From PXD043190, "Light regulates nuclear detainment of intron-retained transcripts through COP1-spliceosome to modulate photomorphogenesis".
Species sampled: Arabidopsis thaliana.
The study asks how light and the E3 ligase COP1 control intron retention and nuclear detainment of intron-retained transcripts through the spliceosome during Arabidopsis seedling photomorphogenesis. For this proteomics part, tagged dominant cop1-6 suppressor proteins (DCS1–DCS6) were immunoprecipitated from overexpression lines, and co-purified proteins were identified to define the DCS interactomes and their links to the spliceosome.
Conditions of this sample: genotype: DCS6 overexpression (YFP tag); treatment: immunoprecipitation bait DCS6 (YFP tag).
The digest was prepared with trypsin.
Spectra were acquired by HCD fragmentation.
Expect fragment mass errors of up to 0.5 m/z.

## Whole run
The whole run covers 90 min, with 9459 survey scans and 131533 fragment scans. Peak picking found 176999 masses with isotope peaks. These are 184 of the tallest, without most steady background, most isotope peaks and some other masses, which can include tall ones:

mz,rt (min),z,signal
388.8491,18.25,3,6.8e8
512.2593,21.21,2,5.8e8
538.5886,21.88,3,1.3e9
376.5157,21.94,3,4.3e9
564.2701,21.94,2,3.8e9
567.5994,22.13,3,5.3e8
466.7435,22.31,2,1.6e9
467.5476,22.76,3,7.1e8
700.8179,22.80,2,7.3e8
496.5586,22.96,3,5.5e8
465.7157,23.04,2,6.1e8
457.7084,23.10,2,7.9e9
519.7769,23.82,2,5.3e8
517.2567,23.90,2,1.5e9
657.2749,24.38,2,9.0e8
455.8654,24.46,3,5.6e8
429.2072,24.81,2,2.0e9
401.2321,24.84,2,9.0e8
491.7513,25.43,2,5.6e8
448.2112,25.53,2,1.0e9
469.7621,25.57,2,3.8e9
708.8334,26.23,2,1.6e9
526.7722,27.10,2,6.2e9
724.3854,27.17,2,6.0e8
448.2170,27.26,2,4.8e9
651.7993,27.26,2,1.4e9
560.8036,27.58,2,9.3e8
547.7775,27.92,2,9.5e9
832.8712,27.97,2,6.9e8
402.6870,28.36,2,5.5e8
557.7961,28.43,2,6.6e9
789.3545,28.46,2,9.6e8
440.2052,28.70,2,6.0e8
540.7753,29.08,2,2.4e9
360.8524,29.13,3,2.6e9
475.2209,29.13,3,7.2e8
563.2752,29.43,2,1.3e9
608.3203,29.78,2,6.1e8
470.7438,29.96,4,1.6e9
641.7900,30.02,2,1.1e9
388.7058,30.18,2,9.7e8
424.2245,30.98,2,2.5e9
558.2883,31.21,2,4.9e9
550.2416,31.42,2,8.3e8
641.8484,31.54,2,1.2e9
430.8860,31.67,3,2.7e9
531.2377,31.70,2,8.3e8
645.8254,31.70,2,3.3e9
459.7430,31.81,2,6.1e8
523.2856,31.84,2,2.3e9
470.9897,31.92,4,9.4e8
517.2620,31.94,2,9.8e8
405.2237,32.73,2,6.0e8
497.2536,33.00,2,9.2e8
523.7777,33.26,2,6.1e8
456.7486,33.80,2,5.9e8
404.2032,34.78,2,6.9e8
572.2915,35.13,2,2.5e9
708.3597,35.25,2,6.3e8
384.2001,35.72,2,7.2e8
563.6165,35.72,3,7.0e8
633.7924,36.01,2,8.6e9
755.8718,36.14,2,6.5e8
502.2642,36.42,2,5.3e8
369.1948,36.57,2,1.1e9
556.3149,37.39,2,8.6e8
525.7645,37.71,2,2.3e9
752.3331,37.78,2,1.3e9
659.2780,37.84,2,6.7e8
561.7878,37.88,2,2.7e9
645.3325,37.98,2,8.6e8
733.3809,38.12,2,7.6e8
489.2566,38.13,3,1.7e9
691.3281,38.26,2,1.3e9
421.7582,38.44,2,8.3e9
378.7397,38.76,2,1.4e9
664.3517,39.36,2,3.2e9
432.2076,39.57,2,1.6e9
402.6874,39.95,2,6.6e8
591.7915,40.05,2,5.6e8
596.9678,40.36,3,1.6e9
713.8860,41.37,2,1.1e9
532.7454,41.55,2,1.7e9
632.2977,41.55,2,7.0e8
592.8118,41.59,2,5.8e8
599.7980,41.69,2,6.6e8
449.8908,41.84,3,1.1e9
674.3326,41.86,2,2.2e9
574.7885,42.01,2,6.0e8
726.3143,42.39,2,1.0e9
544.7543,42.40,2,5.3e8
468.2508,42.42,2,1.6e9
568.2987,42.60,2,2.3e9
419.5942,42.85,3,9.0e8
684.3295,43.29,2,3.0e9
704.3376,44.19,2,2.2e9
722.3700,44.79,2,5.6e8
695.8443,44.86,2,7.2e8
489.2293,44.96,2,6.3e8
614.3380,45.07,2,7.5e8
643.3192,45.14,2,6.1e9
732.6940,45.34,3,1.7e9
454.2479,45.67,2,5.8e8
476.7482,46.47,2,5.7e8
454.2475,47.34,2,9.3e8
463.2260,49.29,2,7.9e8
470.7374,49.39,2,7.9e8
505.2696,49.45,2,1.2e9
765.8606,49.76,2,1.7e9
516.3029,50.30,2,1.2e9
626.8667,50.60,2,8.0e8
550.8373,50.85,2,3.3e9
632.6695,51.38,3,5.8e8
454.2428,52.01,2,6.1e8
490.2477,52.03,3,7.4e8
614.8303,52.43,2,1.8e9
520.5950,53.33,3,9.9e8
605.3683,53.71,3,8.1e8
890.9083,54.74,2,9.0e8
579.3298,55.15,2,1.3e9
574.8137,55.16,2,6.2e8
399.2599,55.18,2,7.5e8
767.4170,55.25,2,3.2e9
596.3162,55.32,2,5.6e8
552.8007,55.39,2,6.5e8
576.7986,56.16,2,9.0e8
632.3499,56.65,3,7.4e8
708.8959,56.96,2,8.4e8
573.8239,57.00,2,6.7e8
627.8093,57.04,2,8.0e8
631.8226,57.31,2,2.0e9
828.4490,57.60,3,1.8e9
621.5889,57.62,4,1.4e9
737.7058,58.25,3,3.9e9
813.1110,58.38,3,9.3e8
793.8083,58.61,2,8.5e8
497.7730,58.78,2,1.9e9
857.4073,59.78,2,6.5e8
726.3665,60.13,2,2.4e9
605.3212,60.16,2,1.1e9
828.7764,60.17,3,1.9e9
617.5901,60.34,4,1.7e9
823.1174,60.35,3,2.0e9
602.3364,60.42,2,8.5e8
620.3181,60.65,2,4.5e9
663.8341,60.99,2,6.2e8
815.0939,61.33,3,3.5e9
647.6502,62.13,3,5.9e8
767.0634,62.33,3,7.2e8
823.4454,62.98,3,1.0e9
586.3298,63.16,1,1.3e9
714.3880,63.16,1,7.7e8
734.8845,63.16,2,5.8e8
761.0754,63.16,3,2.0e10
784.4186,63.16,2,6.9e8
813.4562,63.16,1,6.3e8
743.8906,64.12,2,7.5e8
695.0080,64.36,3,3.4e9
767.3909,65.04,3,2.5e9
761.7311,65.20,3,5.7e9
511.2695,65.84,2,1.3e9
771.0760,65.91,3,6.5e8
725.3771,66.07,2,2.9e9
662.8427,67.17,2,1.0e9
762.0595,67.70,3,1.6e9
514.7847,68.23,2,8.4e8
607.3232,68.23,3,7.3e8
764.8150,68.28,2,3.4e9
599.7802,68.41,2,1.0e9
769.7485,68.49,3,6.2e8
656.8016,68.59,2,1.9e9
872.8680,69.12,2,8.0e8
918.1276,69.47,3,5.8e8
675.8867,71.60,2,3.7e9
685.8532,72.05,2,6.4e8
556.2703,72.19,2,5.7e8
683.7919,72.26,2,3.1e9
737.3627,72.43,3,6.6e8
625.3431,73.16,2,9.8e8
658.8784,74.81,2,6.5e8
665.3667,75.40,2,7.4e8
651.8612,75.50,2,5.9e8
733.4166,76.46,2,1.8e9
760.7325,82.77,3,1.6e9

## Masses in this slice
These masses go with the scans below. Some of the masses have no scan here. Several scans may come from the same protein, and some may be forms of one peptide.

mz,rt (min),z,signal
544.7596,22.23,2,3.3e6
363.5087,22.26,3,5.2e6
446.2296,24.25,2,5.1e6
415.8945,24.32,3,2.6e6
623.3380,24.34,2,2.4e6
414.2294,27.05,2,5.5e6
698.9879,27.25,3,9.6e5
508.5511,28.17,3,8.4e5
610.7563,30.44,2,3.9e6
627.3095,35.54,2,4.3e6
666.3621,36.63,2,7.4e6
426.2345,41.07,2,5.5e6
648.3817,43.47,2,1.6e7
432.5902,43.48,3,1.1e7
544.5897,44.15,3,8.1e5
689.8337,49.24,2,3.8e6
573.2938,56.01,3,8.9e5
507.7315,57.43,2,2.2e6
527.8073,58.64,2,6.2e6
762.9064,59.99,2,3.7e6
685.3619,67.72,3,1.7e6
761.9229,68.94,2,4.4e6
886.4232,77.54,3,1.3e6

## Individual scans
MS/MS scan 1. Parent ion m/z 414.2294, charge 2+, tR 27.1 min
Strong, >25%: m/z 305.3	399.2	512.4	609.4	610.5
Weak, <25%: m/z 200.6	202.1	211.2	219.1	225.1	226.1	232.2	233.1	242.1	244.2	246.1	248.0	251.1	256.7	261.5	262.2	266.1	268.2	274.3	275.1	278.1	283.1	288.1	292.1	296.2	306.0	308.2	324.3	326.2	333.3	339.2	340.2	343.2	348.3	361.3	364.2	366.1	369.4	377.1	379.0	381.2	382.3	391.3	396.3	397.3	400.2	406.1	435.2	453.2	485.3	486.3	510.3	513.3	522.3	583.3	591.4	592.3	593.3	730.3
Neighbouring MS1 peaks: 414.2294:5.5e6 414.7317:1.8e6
Fragment ions:
262.2: y2
399.2: y3
512.4: y4
256.7: y4++
609.4: y5
305.3: y5++
219.1: b2
381.2: y3-H2O
382.3: y3-NH3
591.4: y5-H2O
592.3: y5-NH3
400.2: y3 iso1
513.3: y4 iso1
593.3: y5-NH3 iso1
610.5: y5 iso1
Call: AFPLHSR (prob. 99%)
Source protein: Phosphoinositide phospholipase C 2 (PLC2, Q39033)

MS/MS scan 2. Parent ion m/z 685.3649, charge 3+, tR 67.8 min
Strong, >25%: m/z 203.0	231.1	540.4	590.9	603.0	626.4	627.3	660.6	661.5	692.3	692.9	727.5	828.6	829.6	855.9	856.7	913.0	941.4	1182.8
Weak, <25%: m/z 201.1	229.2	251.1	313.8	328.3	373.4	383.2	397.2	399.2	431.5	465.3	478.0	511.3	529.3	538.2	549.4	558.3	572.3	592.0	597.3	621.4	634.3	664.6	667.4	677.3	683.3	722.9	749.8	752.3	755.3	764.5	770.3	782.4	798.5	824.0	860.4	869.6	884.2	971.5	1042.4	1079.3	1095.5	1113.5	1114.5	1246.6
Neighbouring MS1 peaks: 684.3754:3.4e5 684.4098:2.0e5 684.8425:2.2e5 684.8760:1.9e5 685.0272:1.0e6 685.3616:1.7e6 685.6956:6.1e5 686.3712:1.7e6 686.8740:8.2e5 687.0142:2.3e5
Fragment ions:
373.4: y3
529.3: y5
626.4: y6
313.8: y6++
727.5: y7
828.6: y8
1246.6: y12
692.3: y13++
798.5: y15++
855.9: y16++
913.0: y17++
231.1: b2
558.3: b5
1113.5: b10
664.6: b12++
511.3: y5-H2O
1095.5: b10-H2O
203.0: a2
627.3: y6 iso1
829.6: y8 iso1
1114.5: b10 iso1
Call: DDIDVLHGM(ox)TLTTPVGLIK (prob. 99%)
Source protein: Phosphoinositide phospholipase C 2 (PLC2, Q39033)

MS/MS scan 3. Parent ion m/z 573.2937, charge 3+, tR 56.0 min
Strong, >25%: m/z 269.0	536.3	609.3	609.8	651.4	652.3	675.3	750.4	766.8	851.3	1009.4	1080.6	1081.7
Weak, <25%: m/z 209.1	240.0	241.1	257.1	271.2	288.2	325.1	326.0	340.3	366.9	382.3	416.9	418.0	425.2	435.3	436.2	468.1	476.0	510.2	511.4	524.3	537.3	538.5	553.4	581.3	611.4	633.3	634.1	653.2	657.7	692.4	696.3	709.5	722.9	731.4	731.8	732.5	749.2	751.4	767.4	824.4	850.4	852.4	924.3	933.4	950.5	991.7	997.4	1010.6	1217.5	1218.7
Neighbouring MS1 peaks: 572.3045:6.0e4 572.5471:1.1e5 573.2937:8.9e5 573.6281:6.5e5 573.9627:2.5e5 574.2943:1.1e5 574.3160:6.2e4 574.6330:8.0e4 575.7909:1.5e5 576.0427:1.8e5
Fragment ions:
288.2: y2
435.3: y3
536.3: y4
269.0: y4++
651.4: y5
750.4: y6
851.3: y7
1009.4: y9
1080.6: y10
1217.5: y11
609.3: y11++
731.4: y13++
766.8: y14++
257.1: b3
709.5: b7
271.2: y2-NH3
240.0: b3-NH3
692.4: b7-NH3
425.2: b9-H2O++
633.3: b13-H2O++ or y5-H2O
537.3: y4 iso1
652.3: y5 iso1
852.4: y7 iso1
1010.6: y9 iso1
1081.7: y10 iso1
Call: ANAIMHAGTTVDTFLR (prob. 99%)
Source protein: 26S proteasome non-ATPase regulatory subunit 1 homolog A (RPN2A, O48844) (or a close relative)

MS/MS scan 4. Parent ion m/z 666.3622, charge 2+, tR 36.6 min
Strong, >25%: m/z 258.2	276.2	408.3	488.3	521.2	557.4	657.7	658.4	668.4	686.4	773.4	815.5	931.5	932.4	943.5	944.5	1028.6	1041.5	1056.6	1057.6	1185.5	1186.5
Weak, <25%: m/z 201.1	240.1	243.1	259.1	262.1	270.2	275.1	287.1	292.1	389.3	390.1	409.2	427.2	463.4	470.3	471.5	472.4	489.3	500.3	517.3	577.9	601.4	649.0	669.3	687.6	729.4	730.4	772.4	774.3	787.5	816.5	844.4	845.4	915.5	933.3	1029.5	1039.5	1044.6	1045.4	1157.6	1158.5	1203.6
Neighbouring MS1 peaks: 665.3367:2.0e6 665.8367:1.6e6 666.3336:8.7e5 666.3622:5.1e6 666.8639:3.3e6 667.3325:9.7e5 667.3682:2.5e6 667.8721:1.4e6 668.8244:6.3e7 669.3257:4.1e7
Fragment ions:
276.2: y2
389.3: y3
517.3: y4
488.3: y8++
270.2: b2
470.3: b4
557.4: b5
686.4: b6
815.5: b7
943.5: b8
472.4: b8++
1056.6: b9
1185.5: b10
258.2: y2-H2O
500.3: y4-NH3
1044.6: y9-H2O
668.4: b6-H2O
1039.5: b9-NH3
787.5: a7
915.5: a8
1157.6: y10-H2O or a10
657.7: parent-H2O++
669.3: b6-H2O iso1
687.6: b6 iso1
816.5: b7 iso1
944.5: b8 iso1
1045.4: y9-H2O iso1
1057.6: b9 iso1
1186.5: b10 iso1
Call: RLSLSEEQLEK (prob. 99%)
Source protein: Phosphoinositide phospholipase C 2 (PLC2, Q39033) (or a close relative)

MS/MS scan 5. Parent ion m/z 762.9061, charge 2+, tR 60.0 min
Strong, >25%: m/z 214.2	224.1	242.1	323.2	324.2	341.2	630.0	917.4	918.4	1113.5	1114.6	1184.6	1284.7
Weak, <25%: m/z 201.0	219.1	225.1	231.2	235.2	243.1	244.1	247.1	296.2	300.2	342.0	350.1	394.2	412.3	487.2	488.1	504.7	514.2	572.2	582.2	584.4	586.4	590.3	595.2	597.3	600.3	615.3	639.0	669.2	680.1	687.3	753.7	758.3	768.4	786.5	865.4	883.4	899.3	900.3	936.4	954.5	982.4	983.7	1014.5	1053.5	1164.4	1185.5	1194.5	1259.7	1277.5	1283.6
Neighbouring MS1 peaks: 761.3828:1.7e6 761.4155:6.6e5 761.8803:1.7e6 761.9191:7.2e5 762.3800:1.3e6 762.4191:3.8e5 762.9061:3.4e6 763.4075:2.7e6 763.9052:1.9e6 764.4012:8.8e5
Fragment ions:
231.2: y2
917.4: y8
1113.5: y10
1184.6: y11
1283.6: y12
242.1: b2
341.2: b3
412.3: b4
300.2: y3-H2O
224.1: b2-H2O
323.2: b3-H2O
324.2: b3-NH3
394.2: b4-H2O
590.3: b6-H2O
687.3: b7-H2O
1277.5: b12-NH3
214.2: a2
918.4: y8 iso1
1114.6: y10 iso1
1185.5: y11 iso1
Call: QIVAPVPHDSYSVL (prob. 90%)
Source protein: Transducin/WD40 repeat-like superfamily protein (TWD40-2, F4KIH8)

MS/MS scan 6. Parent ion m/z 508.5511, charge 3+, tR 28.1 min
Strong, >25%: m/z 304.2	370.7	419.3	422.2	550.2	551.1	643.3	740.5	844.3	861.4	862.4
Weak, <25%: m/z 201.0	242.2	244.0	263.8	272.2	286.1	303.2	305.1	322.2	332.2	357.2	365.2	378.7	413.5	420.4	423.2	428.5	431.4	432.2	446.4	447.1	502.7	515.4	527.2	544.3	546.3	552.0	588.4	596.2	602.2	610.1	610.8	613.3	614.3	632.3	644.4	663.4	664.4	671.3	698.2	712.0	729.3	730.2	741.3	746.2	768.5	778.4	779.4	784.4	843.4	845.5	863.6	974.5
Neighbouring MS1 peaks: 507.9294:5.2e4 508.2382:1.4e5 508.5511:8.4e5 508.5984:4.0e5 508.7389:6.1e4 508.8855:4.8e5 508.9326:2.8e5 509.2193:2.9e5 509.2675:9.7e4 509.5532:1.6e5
Fragment ions:
304.2: y2
419.3: y3
550.2: y4
663.4: y5
332.2: y5++
778.4: y6
447.1: y7++
698.2: y12++
544.3: b5
746.2: b7
861.4: b8
431.4: b8++
974.5: b9
610.8: b11++
527.2: b5-NH3
613.3: b6-H2O
614.3: b6-NH3
729.3: b7-NH3
422.2: b8-H2O++
365.2: b7-NH3++ or b7-H2O++
502.7: parent-H2O+++
420.4: y3 iso1
551.1: y4 iso1
664.4: y5 iso1
730.2: b7-NH3 iso1
779.4: y6 iso1
862.4: b8 iso1
Call: QSRGDSDDIMDER (prob. 99%)
Source protein: Transducin/WD40 repeat-like superfamily protein (TWD40-2, F4KIH8)

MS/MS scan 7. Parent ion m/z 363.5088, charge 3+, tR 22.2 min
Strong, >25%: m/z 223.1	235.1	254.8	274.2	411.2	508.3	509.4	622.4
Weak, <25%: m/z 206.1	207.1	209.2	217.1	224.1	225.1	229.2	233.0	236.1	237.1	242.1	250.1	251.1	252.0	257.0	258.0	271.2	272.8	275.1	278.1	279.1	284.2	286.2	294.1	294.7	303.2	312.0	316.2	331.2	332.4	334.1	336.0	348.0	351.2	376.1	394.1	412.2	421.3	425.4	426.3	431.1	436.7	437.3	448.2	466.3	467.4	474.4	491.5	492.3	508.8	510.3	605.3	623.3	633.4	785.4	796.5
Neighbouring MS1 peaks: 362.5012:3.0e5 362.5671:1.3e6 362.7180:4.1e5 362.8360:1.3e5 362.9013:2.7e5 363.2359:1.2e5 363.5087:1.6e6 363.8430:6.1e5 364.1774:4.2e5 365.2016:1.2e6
Fragment ions:
274.2: y2
411.2: y3
206.1: y3++
508.3: y4
254.8: y4++
622.4: y5
312.0: y5++
785.4: y6
436.7: y7++
217.1: b2
605.3: y5-NH3
412.2: y3 iso1
623.3: y5 iso1
Call: SESYNPHVR (prob. 99%)
Source protein: 26S proteasome non-ATPase regulatory subunit 1 homolog A (RPN2A, O48844) (or a close relative)

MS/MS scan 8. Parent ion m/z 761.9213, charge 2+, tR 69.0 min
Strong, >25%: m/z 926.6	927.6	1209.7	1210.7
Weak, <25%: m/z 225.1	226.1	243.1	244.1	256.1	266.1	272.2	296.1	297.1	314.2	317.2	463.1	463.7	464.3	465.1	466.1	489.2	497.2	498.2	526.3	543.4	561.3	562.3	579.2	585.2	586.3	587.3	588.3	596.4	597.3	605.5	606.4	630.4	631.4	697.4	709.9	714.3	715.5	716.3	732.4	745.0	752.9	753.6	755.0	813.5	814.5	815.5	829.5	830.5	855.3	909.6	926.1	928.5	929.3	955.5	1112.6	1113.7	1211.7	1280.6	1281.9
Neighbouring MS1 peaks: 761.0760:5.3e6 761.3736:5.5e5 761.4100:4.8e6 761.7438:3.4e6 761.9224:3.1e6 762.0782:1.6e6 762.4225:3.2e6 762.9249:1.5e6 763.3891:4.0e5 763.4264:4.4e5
Fragment ions:
272.2: y2
732.4: y6
829.5: y7
926.6: y8
463.7: y8++
1112.6: y10
1209.7: y11
605.5: y11++
1280.6: y12
243.1: b2
314.2: b3
498.2: b5
597.3: b6
909.6: y8-NH3
225.1: b2-H2O
226.1: b2-NH3
296.1: b3-H2O
579.2: b6-H2O
752.9: parent-H2O++
830.5: y7 iso1
927.6: y8 iso1
1113.7: y10 iso1
1210.7: y11 iso1
Call: QNAPSVPPFLSLPR (prob. 99%)
Source protein: Transducin/WD40 repeat-like superfamily protein (TWD40-2, F4KIH8)

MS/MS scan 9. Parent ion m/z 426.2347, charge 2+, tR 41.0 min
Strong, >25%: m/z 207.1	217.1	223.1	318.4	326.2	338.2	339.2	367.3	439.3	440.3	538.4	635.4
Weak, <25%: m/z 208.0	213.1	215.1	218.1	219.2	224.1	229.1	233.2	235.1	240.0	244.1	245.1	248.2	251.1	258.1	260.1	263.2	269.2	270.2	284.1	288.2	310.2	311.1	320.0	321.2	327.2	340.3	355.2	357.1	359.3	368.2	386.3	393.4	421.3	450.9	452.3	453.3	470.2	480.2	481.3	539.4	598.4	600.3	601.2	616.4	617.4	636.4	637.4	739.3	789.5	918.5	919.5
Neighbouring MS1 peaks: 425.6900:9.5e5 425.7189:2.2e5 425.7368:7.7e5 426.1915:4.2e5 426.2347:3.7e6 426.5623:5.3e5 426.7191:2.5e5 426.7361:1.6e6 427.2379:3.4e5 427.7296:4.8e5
Fragment ions:
269.2: y2
326.2: y3
439.3: y4
538.4: y5
635.4: y6
318.4: y6++
217.1: b2
251.1: y2-H2O
421.3: y4-H2O
440.3: y4 iso1
539.4: y5 iso1
636.4: y6 iso1
Call: SEPVIGLH (prob. 99%)
Source protein: Transducin/WD40 repeat-like superfamily protein (TWD40-2, F4KIH8)

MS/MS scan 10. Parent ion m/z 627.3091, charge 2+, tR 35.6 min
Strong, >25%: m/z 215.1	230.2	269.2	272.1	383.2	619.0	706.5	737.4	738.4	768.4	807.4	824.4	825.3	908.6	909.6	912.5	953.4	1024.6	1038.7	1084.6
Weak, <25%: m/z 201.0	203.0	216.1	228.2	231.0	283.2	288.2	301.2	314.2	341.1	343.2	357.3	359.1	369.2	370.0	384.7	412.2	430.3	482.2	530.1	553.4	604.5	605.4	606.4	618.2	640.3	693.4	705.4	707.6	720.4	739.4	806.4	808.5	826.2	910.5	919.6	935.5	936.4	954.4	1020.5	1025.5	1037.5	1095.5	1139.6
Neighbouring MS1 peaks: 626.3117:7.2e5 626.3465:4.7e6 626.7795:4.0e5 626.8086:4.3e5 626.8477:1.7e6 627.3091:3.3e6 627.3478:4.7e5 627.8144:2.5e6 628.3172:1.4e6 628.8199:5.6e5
Fragment ions:
269.2: y2
383.2: y3
482.2: y4
553.4: y5
640.3: y6
737.4: y7
369.2: y7++
824.4: y8
953.4: y9
1024.6: y10
1095.5: y11
230.2: b3
301.2: b4
430.3: b5
720.4: y7-NH3
806.4: y8-H2O
807.4: y8-NH3
283.2: b4-H2O
412.2: b5-H2O
618.2: parent-H2O++
738.4: y7 iso1
954.4: y9 iso1
1025.5: y10 iso1
Call: SAAAESPSAVNHL (prob. 99%)
Source protein: Transducin/WD40 repeat-like superfamily protein (TWD40-2, F4KIH8)

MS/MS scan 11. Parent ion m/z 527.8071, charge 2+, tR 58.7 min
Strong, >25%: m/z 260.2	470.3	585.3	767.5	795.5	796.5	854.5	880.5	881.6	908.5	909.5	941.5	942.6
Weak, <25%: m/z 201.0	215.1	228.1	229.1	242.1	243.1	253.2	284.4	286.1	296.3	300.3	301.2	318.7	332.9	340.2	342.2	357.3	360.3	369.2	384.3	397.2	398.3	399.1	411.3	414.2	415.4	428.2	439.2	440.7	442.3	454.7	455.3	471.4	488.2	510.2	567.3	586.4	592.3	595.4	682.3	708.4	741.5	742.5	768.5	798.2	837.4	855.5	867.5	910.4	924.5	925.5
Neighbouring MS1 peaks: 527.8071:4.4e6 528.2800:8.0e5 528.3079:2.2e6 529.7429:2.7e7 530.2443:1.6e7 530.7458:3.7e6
Fragment ions:
260.2: y2
488.2: y4
585.3: y5
741.5: y6
854.5: y7
941.5: y8
201.0: b2
470.3: b4
567.3: b5
332.9: b6++
795.5: b7
908.5: b8
242.1: y2-H2O
837.4: y7-NH3
924.5: y8-NH3
296.3: b3-H2O
286.1: a3
442.3: a4
586.4: y5 iso1
742.5: y6 iso1
796.5: b7 iso1
855.5: y7 iso1
909.5: b8 iso1
925.5: y8-NH3 iso1
942.6: y8 iso1
Call: ISLRPPMLQ (prob. 99%)
Source protein: Transducin/WD40 repeat-like superfamily protein (TWD40-2, F4KIH8)

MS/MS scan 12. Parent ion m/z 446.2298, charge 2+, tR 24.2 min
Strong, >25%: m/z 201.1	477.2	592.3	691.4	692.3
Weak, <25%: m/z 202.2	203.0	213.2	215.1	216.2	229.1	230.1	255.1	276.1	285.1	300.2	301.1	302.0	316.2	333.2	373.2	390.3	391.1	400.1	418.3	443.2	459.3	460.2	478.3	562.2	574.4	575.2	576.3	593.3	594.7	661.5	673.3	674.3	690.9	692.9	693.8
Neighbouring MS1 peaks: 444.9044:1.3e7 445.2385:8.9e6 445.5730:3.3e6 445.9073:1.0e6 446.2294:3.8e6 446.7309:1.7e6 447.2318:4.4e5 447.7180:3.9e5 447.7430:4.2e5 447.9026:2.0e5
Fragment ions:
333.2: y3
390.3: y4
477.2: y5
592.3: y6
691.4: y7
201.1: b2
229.1: y2-NH3
316.2: y3-NH3
460.2: y5-NH3
574.4: y6-H2O
575.2: y6-NH3
673.3: y7-H2O
391.1: y4 iso1
478.3: y5 iso1
576.3: y6-NH3 iso1
593.3: y6 iso1
692.3: y7 iso1
Call: SIVDSGSAR (prob. 99%)
Source protein: Transducin/WD40 repeat-like superfamily protein (TWD40-2, F4KIH8)

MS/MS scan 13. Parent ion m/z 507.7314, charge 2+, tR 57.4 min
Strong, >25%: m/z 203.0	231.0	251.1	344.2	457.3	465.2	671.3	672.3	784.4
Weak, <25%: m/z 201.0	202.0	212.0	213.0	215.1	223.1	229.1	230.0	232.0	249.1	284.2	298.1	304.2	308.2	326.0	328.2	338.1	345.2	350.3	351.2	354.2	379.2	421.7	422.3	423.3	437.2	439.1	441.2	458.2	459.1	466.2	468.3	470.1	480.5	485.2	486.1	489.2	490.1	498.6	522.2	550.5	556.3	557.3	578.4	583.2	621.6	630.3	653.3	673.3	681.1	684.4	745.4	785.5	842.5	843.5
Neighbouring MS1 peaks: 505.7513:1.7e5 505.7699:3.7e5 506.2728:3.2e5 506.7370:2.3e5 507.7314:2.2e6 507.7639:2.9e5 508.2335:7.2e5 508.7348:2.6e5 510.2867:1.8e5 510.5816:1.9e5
Fragment ions:
457.3: y4
229.1: y4++
556.3: y5
671.3: y6
784.4: y7
231.0: b2
459.1: b4
213.0: b2-H2O
203.0: a2
326.0: b3-H2O or y3-H2O
344.2: y3 or b3
498.6: parent-H2O++
458.2: y4 iso1
557.3: y5 iso1
672.3: y6 iso1
785.5: y7 iso1
Call: DDIDVLHGM (prob. 98%)
Source protein: Phosphoinositide phospholipase C 2 (PLC2, Q39033)

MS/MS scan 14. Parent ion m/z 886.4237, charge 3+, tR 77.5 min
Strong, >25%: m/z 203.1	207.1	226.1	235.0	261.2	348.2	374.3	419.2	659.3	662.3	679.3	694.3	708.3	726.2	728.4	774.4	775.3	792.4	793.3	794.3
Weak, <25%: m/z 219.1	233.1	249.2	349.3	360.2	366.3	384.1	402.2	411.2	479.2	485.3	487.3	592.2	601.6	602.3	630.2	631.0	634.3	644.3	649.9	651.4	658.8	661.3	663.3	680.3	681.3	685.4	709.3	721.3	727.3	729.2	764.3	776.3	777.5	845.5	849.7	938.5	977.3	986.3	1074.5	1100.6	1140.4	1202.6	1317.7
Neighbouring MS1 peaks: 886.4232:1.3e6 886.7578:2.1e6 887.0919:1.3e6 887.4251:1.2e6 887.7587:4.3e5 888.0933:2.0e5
Fragment ions:
203.1: y2
366.3: y3
479.2: y4
1140.4: y11
419.2: b4
679.3: b6
792.4: b7
1074.5: b10
1202.6: b12
658.8: b14++
661.3: b6-H2O
774.4: b7-H2O
649.9: b14-H2O++
764.3: a7
348.2: b3 or y3-H2O
775.3: y8-H2O or b7-NH3
Call: SLM(ox)APYLPQGGAGGGGSPYSEGGALYAL (prob. 90%)
Source protein: 26S proteasome non-ATPase regulatory subunit 1 homolog A (RPN2A, O48844) (or a close relative)

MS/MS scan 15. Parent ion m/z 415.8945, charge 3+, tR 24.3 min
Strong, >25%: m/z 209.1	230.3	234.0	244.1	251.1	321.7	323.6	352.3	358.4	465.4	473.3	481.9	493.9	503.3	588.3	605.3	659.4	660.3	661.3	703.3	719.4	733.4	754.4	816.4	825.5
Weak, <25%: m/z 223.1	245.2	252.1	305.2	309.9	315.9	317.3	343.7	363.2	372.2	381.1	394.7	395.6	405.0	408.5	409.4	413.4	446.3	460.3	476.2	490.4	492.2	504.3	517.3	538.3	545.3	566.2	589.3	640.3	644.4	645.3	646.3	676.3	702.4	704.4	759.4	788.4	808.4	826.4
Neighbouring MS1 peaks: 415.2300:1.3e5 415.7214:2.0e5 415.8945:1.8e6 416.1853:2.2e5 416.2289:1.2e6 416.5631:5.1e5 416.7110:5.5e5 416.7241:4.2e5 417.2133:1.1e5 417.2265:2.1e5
Fragment ions:
317.3: y3
446.3: y4
503.3: y5
640.3: y6
754.4: y7
825.5: y8
413.4: y8++
481.9: y9++
321.7: y9+++
538.3: y10++
492.2: b5
372.2: b7++
465.4: b9++
493.9: b10++
504.3: y5 iso1
826.4: y8 iso1
Call: GLIHANHGEGIK (prob. 99%)
Source protein: 26S proteasome non-ATPase regulatory subunit 1 homolog A (RPN2A, O48844) (or a close relative)

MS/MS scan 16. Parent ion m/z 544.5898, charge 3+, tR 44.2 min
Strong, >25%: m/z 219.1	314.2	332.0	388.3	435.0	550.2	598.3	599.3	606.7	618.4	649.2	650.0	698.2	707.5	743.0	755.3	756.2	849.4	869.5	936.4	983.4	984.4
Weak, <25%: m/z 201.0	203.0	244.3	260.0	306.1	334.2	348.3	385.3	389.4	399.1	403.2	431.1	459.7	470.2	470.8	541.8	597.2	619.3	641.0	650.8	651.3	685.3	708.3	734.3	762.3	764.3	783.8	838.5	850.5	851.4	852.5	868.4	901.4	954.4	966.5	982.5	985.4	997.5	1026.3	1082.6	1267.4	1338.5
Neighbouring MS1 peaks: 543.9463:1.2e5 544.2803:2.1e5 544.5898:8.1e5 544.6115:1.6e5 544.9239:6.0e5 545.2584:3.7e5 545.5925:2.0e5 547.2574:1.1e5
Fragment ions:
388.3: y3
618.4: y5
755.3: y6
868.4: y7
435.0: y7++
983.4: y8
1082.6: y9
541.8: y9++
606.7: y10++
650.0: y11++
707.5: y12++
743.0: y13++
219.1: b2
334.2: b3
550.2: b5
649.2: b6
764.3: b7
966.5: y8-NH3
403.2: b4-H2O
306.1: a3
389.4: y3 iso1
619.3: y5 iso1
984.4: y8 iso1
Call: FADSEVDLHDDLQK (prob. 99%)
Source protein: Uncharacterized protein At3g02710/F16B3_34 (At3g02710/F16B3_34, Q8GWL3)

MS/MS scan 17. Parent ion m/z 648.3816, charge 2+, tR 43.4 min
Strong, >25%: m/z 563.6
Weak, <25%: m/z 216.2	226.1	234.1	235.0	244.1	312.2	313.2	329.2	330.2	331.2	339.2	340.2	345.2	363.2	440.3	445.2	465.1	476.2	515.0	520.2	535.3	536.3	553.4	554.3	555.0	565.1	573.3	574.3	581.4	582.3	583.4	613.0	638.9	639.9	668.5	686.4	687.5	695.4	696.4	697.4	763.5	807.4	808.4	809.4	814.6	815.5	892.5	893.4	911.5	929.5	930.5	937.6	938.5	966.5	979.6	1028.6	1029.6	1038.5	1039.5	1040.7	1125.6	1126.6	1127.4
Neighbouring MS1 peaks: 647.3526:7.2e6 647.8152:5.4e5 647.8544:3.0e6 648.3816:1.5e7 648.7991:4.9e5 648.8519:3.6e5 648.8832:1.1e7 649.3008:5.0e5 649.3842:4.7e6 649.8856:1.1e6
Fragment ions:
234.1: y2
573.3: y5
686.4: y6
814.6: y7
929.5: y8
1028.6: y9
515.0: y9++
1125.6: y10
563.6: y10++
582.3: a6
695.4: a7
574.3: y5 iso1
687.5: y6 iso1
815.5: y7 iso1
930.5: y8 iso1
1029.6: y9 iso1
1126.6: y10 iso1
Call: AVPVDKLPLESK (prob. 99%)
Source protein: Large ribosomal subunit protein cL37 (PSRP5, Q9LER7)

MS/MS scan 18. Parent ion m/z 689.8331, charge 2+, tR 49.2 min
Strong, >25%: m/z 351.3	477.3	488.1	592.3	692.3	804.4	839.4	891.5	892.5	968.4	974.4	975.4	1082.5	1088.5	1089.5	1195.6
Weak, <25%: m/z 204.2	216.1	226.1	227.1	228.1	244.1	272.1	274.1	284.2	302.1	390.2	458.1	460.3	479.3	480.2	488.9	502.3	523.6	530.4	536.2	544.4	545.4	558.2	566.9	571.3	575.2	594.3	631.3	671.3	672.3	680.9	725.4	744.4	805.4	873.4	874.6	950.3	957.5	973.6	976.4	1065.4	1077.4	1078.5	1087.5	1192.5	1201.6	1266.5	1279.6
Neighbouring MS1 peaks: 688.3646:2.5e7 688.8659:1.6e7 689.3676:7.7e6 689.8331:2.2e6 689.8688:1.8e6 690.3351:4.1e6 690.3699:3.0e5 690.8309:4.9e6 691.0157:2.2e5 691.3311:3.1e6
Against scan 12, this peptide measures about 487.21 Da heavier. Shared peaks include scan 12's y4, y5 and y6.
Fragment ions:
390.2: y4
477.3: y5
592.3: y6
804.4: y8
891.5: y9
1077.4: y10
1192.5: y11
1279.6: y12
302.1: b3
488.1: b4
575.2: b5
228.1: y2-H2O
873.4: y9-H2O
284.2: b3-H2O
274.1: a3
460.3: a4 or y5-NH3
680.9: parent-H2O++
805.4: y8 iso1
874.6: y9-H2O iso1
892.5: y9 iso1
1078.5: y10 iso1
Call: VSDWSIVDSGSAR (prob. 99%)
Source protein: Transducin/WD40 repeat-like superfamily protein (TWD40-2, F4KIH8)

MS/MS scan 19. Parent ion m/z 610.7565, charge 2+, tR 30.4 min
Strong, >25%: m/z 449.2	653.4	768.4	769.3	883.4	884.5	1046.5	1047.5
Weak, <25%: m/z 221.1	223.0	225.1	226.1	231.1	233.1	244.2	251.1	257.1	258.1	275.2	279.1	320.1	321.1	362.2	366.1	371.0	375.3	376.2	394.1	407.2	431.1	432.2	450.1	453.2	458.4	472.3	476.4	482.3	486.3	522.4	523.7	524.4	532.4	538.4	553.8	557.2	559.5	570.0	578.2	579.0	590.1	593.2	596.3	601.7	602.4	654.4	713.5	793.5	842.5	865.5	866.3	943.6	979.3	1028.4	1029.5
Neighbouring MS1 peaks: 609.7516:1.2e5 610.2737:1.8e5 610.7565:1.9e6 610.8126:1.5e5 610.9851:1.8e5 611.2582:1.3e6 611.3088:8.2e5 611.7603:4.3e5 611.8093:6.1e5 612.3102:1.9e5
Fragment ions:
275.2: y2
362.2: y3
449.2: y4
596.3: y5
653.4: y6
768.4: y7
883.4: y8
1046.5: y9
523.7: y9++
453.2: b4
257.1: y2-H2O
258.1: y2-NH3
431.1: y4-H2O
432.2: y4-NH3
578.2: y5-H2O
865.5: y8-H2O
1028.4: y9-H2O
320.1: b3-H2O
601.7: parent-H2O++
450.1: y4 iso1
654.4: y6 iso1
769.3: y7 iso1
884.5: y8 iso1
1047.5: y9 iso1
Call: SSYDDGFSSQK (prob. 99%)
Source protein: Transducin/WD40 repeat-like superfamily protein (TWD40-2, F4KIH8)

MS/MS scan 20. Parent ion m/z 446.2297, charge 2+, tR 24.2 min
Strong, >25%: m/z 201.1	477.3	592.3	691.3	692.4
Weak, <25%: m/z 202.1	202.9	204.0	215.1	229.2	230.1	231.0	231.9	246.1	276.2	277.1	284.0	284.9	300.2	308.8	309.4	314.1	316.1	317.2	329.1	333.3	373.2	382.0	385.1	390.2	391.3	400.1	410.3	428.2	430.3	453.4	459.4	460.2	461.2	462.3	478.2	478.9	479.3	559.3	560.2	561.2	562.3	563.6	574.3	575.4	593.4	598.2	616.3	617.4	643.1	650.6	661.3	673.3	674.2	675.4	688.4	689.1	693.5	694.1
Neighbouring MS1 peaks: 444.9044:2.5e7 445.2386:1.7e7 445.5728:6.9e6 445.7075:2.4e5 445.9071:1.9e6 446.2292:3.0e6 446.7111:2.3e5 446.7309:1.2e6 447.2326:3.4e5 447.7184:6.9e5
The same precursor as scan 12 and at about the same time. Recurring here: that scan's b2, y4, y5, y6 and y7.
Fragment ions:
390.2: y4
477.3: y5
592.3: y6
691.3: y7
201.1: b2
229.2: y2-NH3
373.2: y4-NH3
460.2: y5-NH3
574.3: y6-H2O
673.3: y7-H2O
478.2: y5 iso1
593.4: y6 iso1
692.4: y7 iso1
Call: SIVDSGSAR (prob. 99%)
Source protein: Transducin/WD40 repeat-like superfamily protein (TWD40-2, F4KIH8)

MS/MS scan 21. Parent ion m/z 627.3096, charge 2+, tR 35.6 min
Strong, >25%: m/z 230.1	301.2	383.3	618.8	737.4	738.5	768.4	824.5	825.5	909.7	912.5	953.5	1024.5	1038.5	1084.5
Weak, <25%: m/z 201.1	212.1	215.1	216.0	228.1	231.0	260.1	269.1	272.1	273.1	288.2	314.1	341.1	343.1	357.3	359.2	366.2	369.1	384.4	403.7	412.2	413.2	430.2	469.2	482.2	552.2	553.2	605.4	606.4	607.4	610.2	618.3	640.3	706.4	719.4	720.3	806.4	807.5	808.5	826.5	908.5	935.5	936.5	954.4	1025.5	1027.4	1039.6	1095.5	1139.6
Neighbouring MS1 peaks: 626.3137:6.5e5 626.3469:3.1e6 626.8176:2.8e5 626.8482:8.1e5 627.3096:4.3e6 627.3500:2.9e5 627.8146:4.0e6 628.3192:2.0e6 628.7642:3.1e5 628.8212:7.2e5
The same precursor as scan 10 and at about the same time. The peaks in common include scan 10's y4, y5, y6, y7, y8, y9, y10 and y11.
Fragment ions:
269.1: y2
383.3: y3
482.2: y4
553.2: y5
640.3: y6
737.4: y7
824.5: y8
953.5: y9
1024.5: y10
1095.5: y11
230.1: b3
301.2: b4
430.2: b5
366.2: y3-NH3
719.4: y7-H2O
806.4: y8-H2O
935.5: y9-H2O
936.5: y9-NH3
212.1: b3-H2O
412.2: b5-H2O
618.3: parent-H2O++
738.5: y7 iso1
954.4: y9 iso1
1025.5: y10 iso1
Call: SAAAESPSAVNHL (prob. 99%)
Source protein: Transducin/WD40 repeat-like superfamily protein (TWD40-2, F4KIH8)

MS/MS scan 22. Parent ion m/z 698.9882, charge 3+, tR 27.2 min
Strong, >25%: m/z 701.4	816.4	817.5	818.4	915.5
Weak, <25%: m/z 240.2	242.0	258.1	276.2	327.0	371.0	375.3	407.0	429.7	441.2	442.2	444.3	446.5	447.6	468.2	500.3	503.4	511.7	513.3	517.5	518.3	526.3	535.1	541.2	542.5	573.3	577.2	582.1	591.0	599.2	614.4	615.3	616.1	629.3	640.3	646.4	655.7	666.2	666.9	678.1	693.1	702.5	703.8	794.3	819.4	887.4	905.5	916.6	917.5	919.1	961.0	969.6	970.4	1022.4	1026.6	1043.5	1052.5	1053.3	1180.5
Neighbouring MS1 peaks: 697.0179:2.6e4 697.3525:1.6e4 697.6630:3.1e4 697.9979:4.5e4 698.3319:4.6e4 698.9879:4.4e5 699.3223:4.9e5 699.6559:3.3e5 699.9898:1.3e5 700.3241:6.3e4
Fragment ions:
276.2: y2
375.3: y3
614.4: y6
701.4: y7
816.4: y8
915.5: y9
1043.5: y10
646.4: b6
905.5: b9
1052.5: b10
1180.5: b11
591.0: b11++
640.3: b12++
258.1: y2-H2O
1026.6: y10-NH3
513.3: y10-H2O++
887.4: b9-H2O
615.3: y6 iso1
702.5: y7 iso1
817.5: y8 iso1
916.6: y9 iso1
1053.3: b10 iso1
Call: ASTEKEGDSM(ox)QVDSPAAVEK (prob. 99%)
Source protein: 26S proteasome non-ATPase regulatory subunit 1 homolog A (RPN2A, O48844)

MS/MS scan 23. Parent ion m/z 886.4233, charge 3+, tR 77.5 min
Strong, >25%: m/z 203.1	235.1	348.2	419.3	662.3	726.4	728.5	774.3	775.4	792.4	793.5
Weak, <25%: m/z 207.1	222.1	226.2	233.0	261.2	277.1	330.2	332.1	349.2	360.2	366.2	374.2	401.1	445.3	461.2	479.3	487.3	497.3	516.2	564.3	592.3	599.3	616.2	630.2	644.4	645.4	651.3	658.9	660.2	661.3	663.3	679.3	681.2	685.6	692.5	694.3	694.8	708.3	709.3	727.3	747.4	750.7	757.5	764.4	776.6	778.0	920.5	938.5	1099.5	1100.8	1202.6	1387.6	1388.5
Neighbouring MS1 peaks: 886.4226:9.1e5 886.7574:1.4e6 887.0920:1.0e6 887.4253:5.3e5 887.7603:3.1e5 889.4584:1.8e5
The same precursor as scan 14 and at about the same time. The peaks in common include scan 14's b4, b6, b7, b12, b14++, y2, y3 and y4.
Fragment ions:
203.1: y2
366.2: y3
479.3: y4
419.3: b4
516.2: b5
679.3: b6
792.4: b7
1202.6: b12
658.9: b14++
461.2: y4-H2O
330.2: b3-H2O
401.1: b4-H2O
348.2: b3 or y3-H2O
Call: SLM(ox)APYLPQGGAGGGGSPYSEGGALYAL (prob. 90%)
Source protein: 26S proteasome non-ATPase regulatory subunit 1 homolog A (RPN2A, O48844) (or a close relative)

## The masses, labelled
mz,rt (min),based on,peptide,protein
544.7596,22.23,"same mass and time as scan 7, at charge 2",SESYNPHVR,RPN2A (or a close relative)
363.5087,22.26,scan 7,SESYNPHVR,RPN2A (or a close relative)
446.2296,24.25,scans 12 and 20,SIVDSGSAR,TWD40-2
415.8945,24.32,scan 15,GLIHANHGEGIK,RPN2A (or a close relative)
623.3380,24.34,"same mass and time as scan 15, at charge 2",GLIHANHGEGIK,RPN2A (or a close relative)
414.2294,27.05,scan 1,AFPLHSR,PLC2
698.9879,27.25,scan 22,ASTEKEGDSM(ox)QVDSPAAVEK,RPN2A
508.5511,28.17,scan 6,QSRGDSDDIMDER,TWD40-2
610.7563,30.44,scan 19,SSYDDGFSSQK,TWD40-2
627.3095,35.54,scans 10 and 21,SAAAESPSAVNHL,TWD40-2
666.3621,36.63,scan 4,RLSLSEEQLEK,PLC2 (or a close relative)
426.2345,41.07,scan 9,SEPVIGLH,TWD40-2
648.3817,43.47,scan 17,AVPVDKLPLESK,PSRP5
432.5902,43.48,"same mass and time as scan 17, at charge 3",AVPVDKLPLESK,PSRP5
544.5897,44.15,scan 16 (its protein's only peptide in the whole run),FADSEVDLHDDLQK,Uncharacterized protein At3g02710/F16B3_34 (Q8GWL3) (rests on one peptide)
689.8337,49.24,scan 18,VSDWSIVDSGSAR,TWD40-2
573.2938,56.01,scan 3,ANAIMHAGTTVDTFLR,RPN2A (or a close relative)
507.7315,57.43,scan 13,DDIDVLHGM,PLC2
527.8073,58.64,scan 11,ISLRPPMLQ,TWD40-2
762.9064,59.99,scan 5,QIVAPVPHDSYSVL,TWD40-2
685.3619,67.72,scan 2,DDIDVLHGM(ox)TLTTPVGLIK,PLC2
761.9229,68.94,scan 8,QNAPSVPPFLSLPR,TWD40-2
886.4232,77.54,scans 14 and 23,SLM(ox)APYLPQGGAGGGGSPYSEGGALYAL,RPN2A (or a close relative)

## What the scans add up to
- Scans 1, 2, 4 and 13: 4 peptides of Phosphoinositide phospholipase C 2 (PLC2, Q39033). These scans cover residues 158-176, 344-354 and 558-564 of its 581 residues. 1 of the peptides could also come from a close relative.
- Scans 3, 7, 14, 15, 22 and 23: 5 peptides of 26S proteasome non-ATPase regulatory subunit 1 homolog A (RPN2A, O48844). These scans cover residues 381-396, 430-469, 651-659 and 883-902 of its 1004 residues. 4 of the peptides could also come from a close relative.
- Scans 5, 6, 8, 9, 10, 11, 12, 18, 19, 20 and 21: 9 peptides of Transducin/WD40 repeat-like superfamily protein (TWD40-2, F4KIH8). These scans cover residues 107-119, 471-484, 508-520, 598-605, 648-658, 798-806 and 814-840 of its 1377 residues.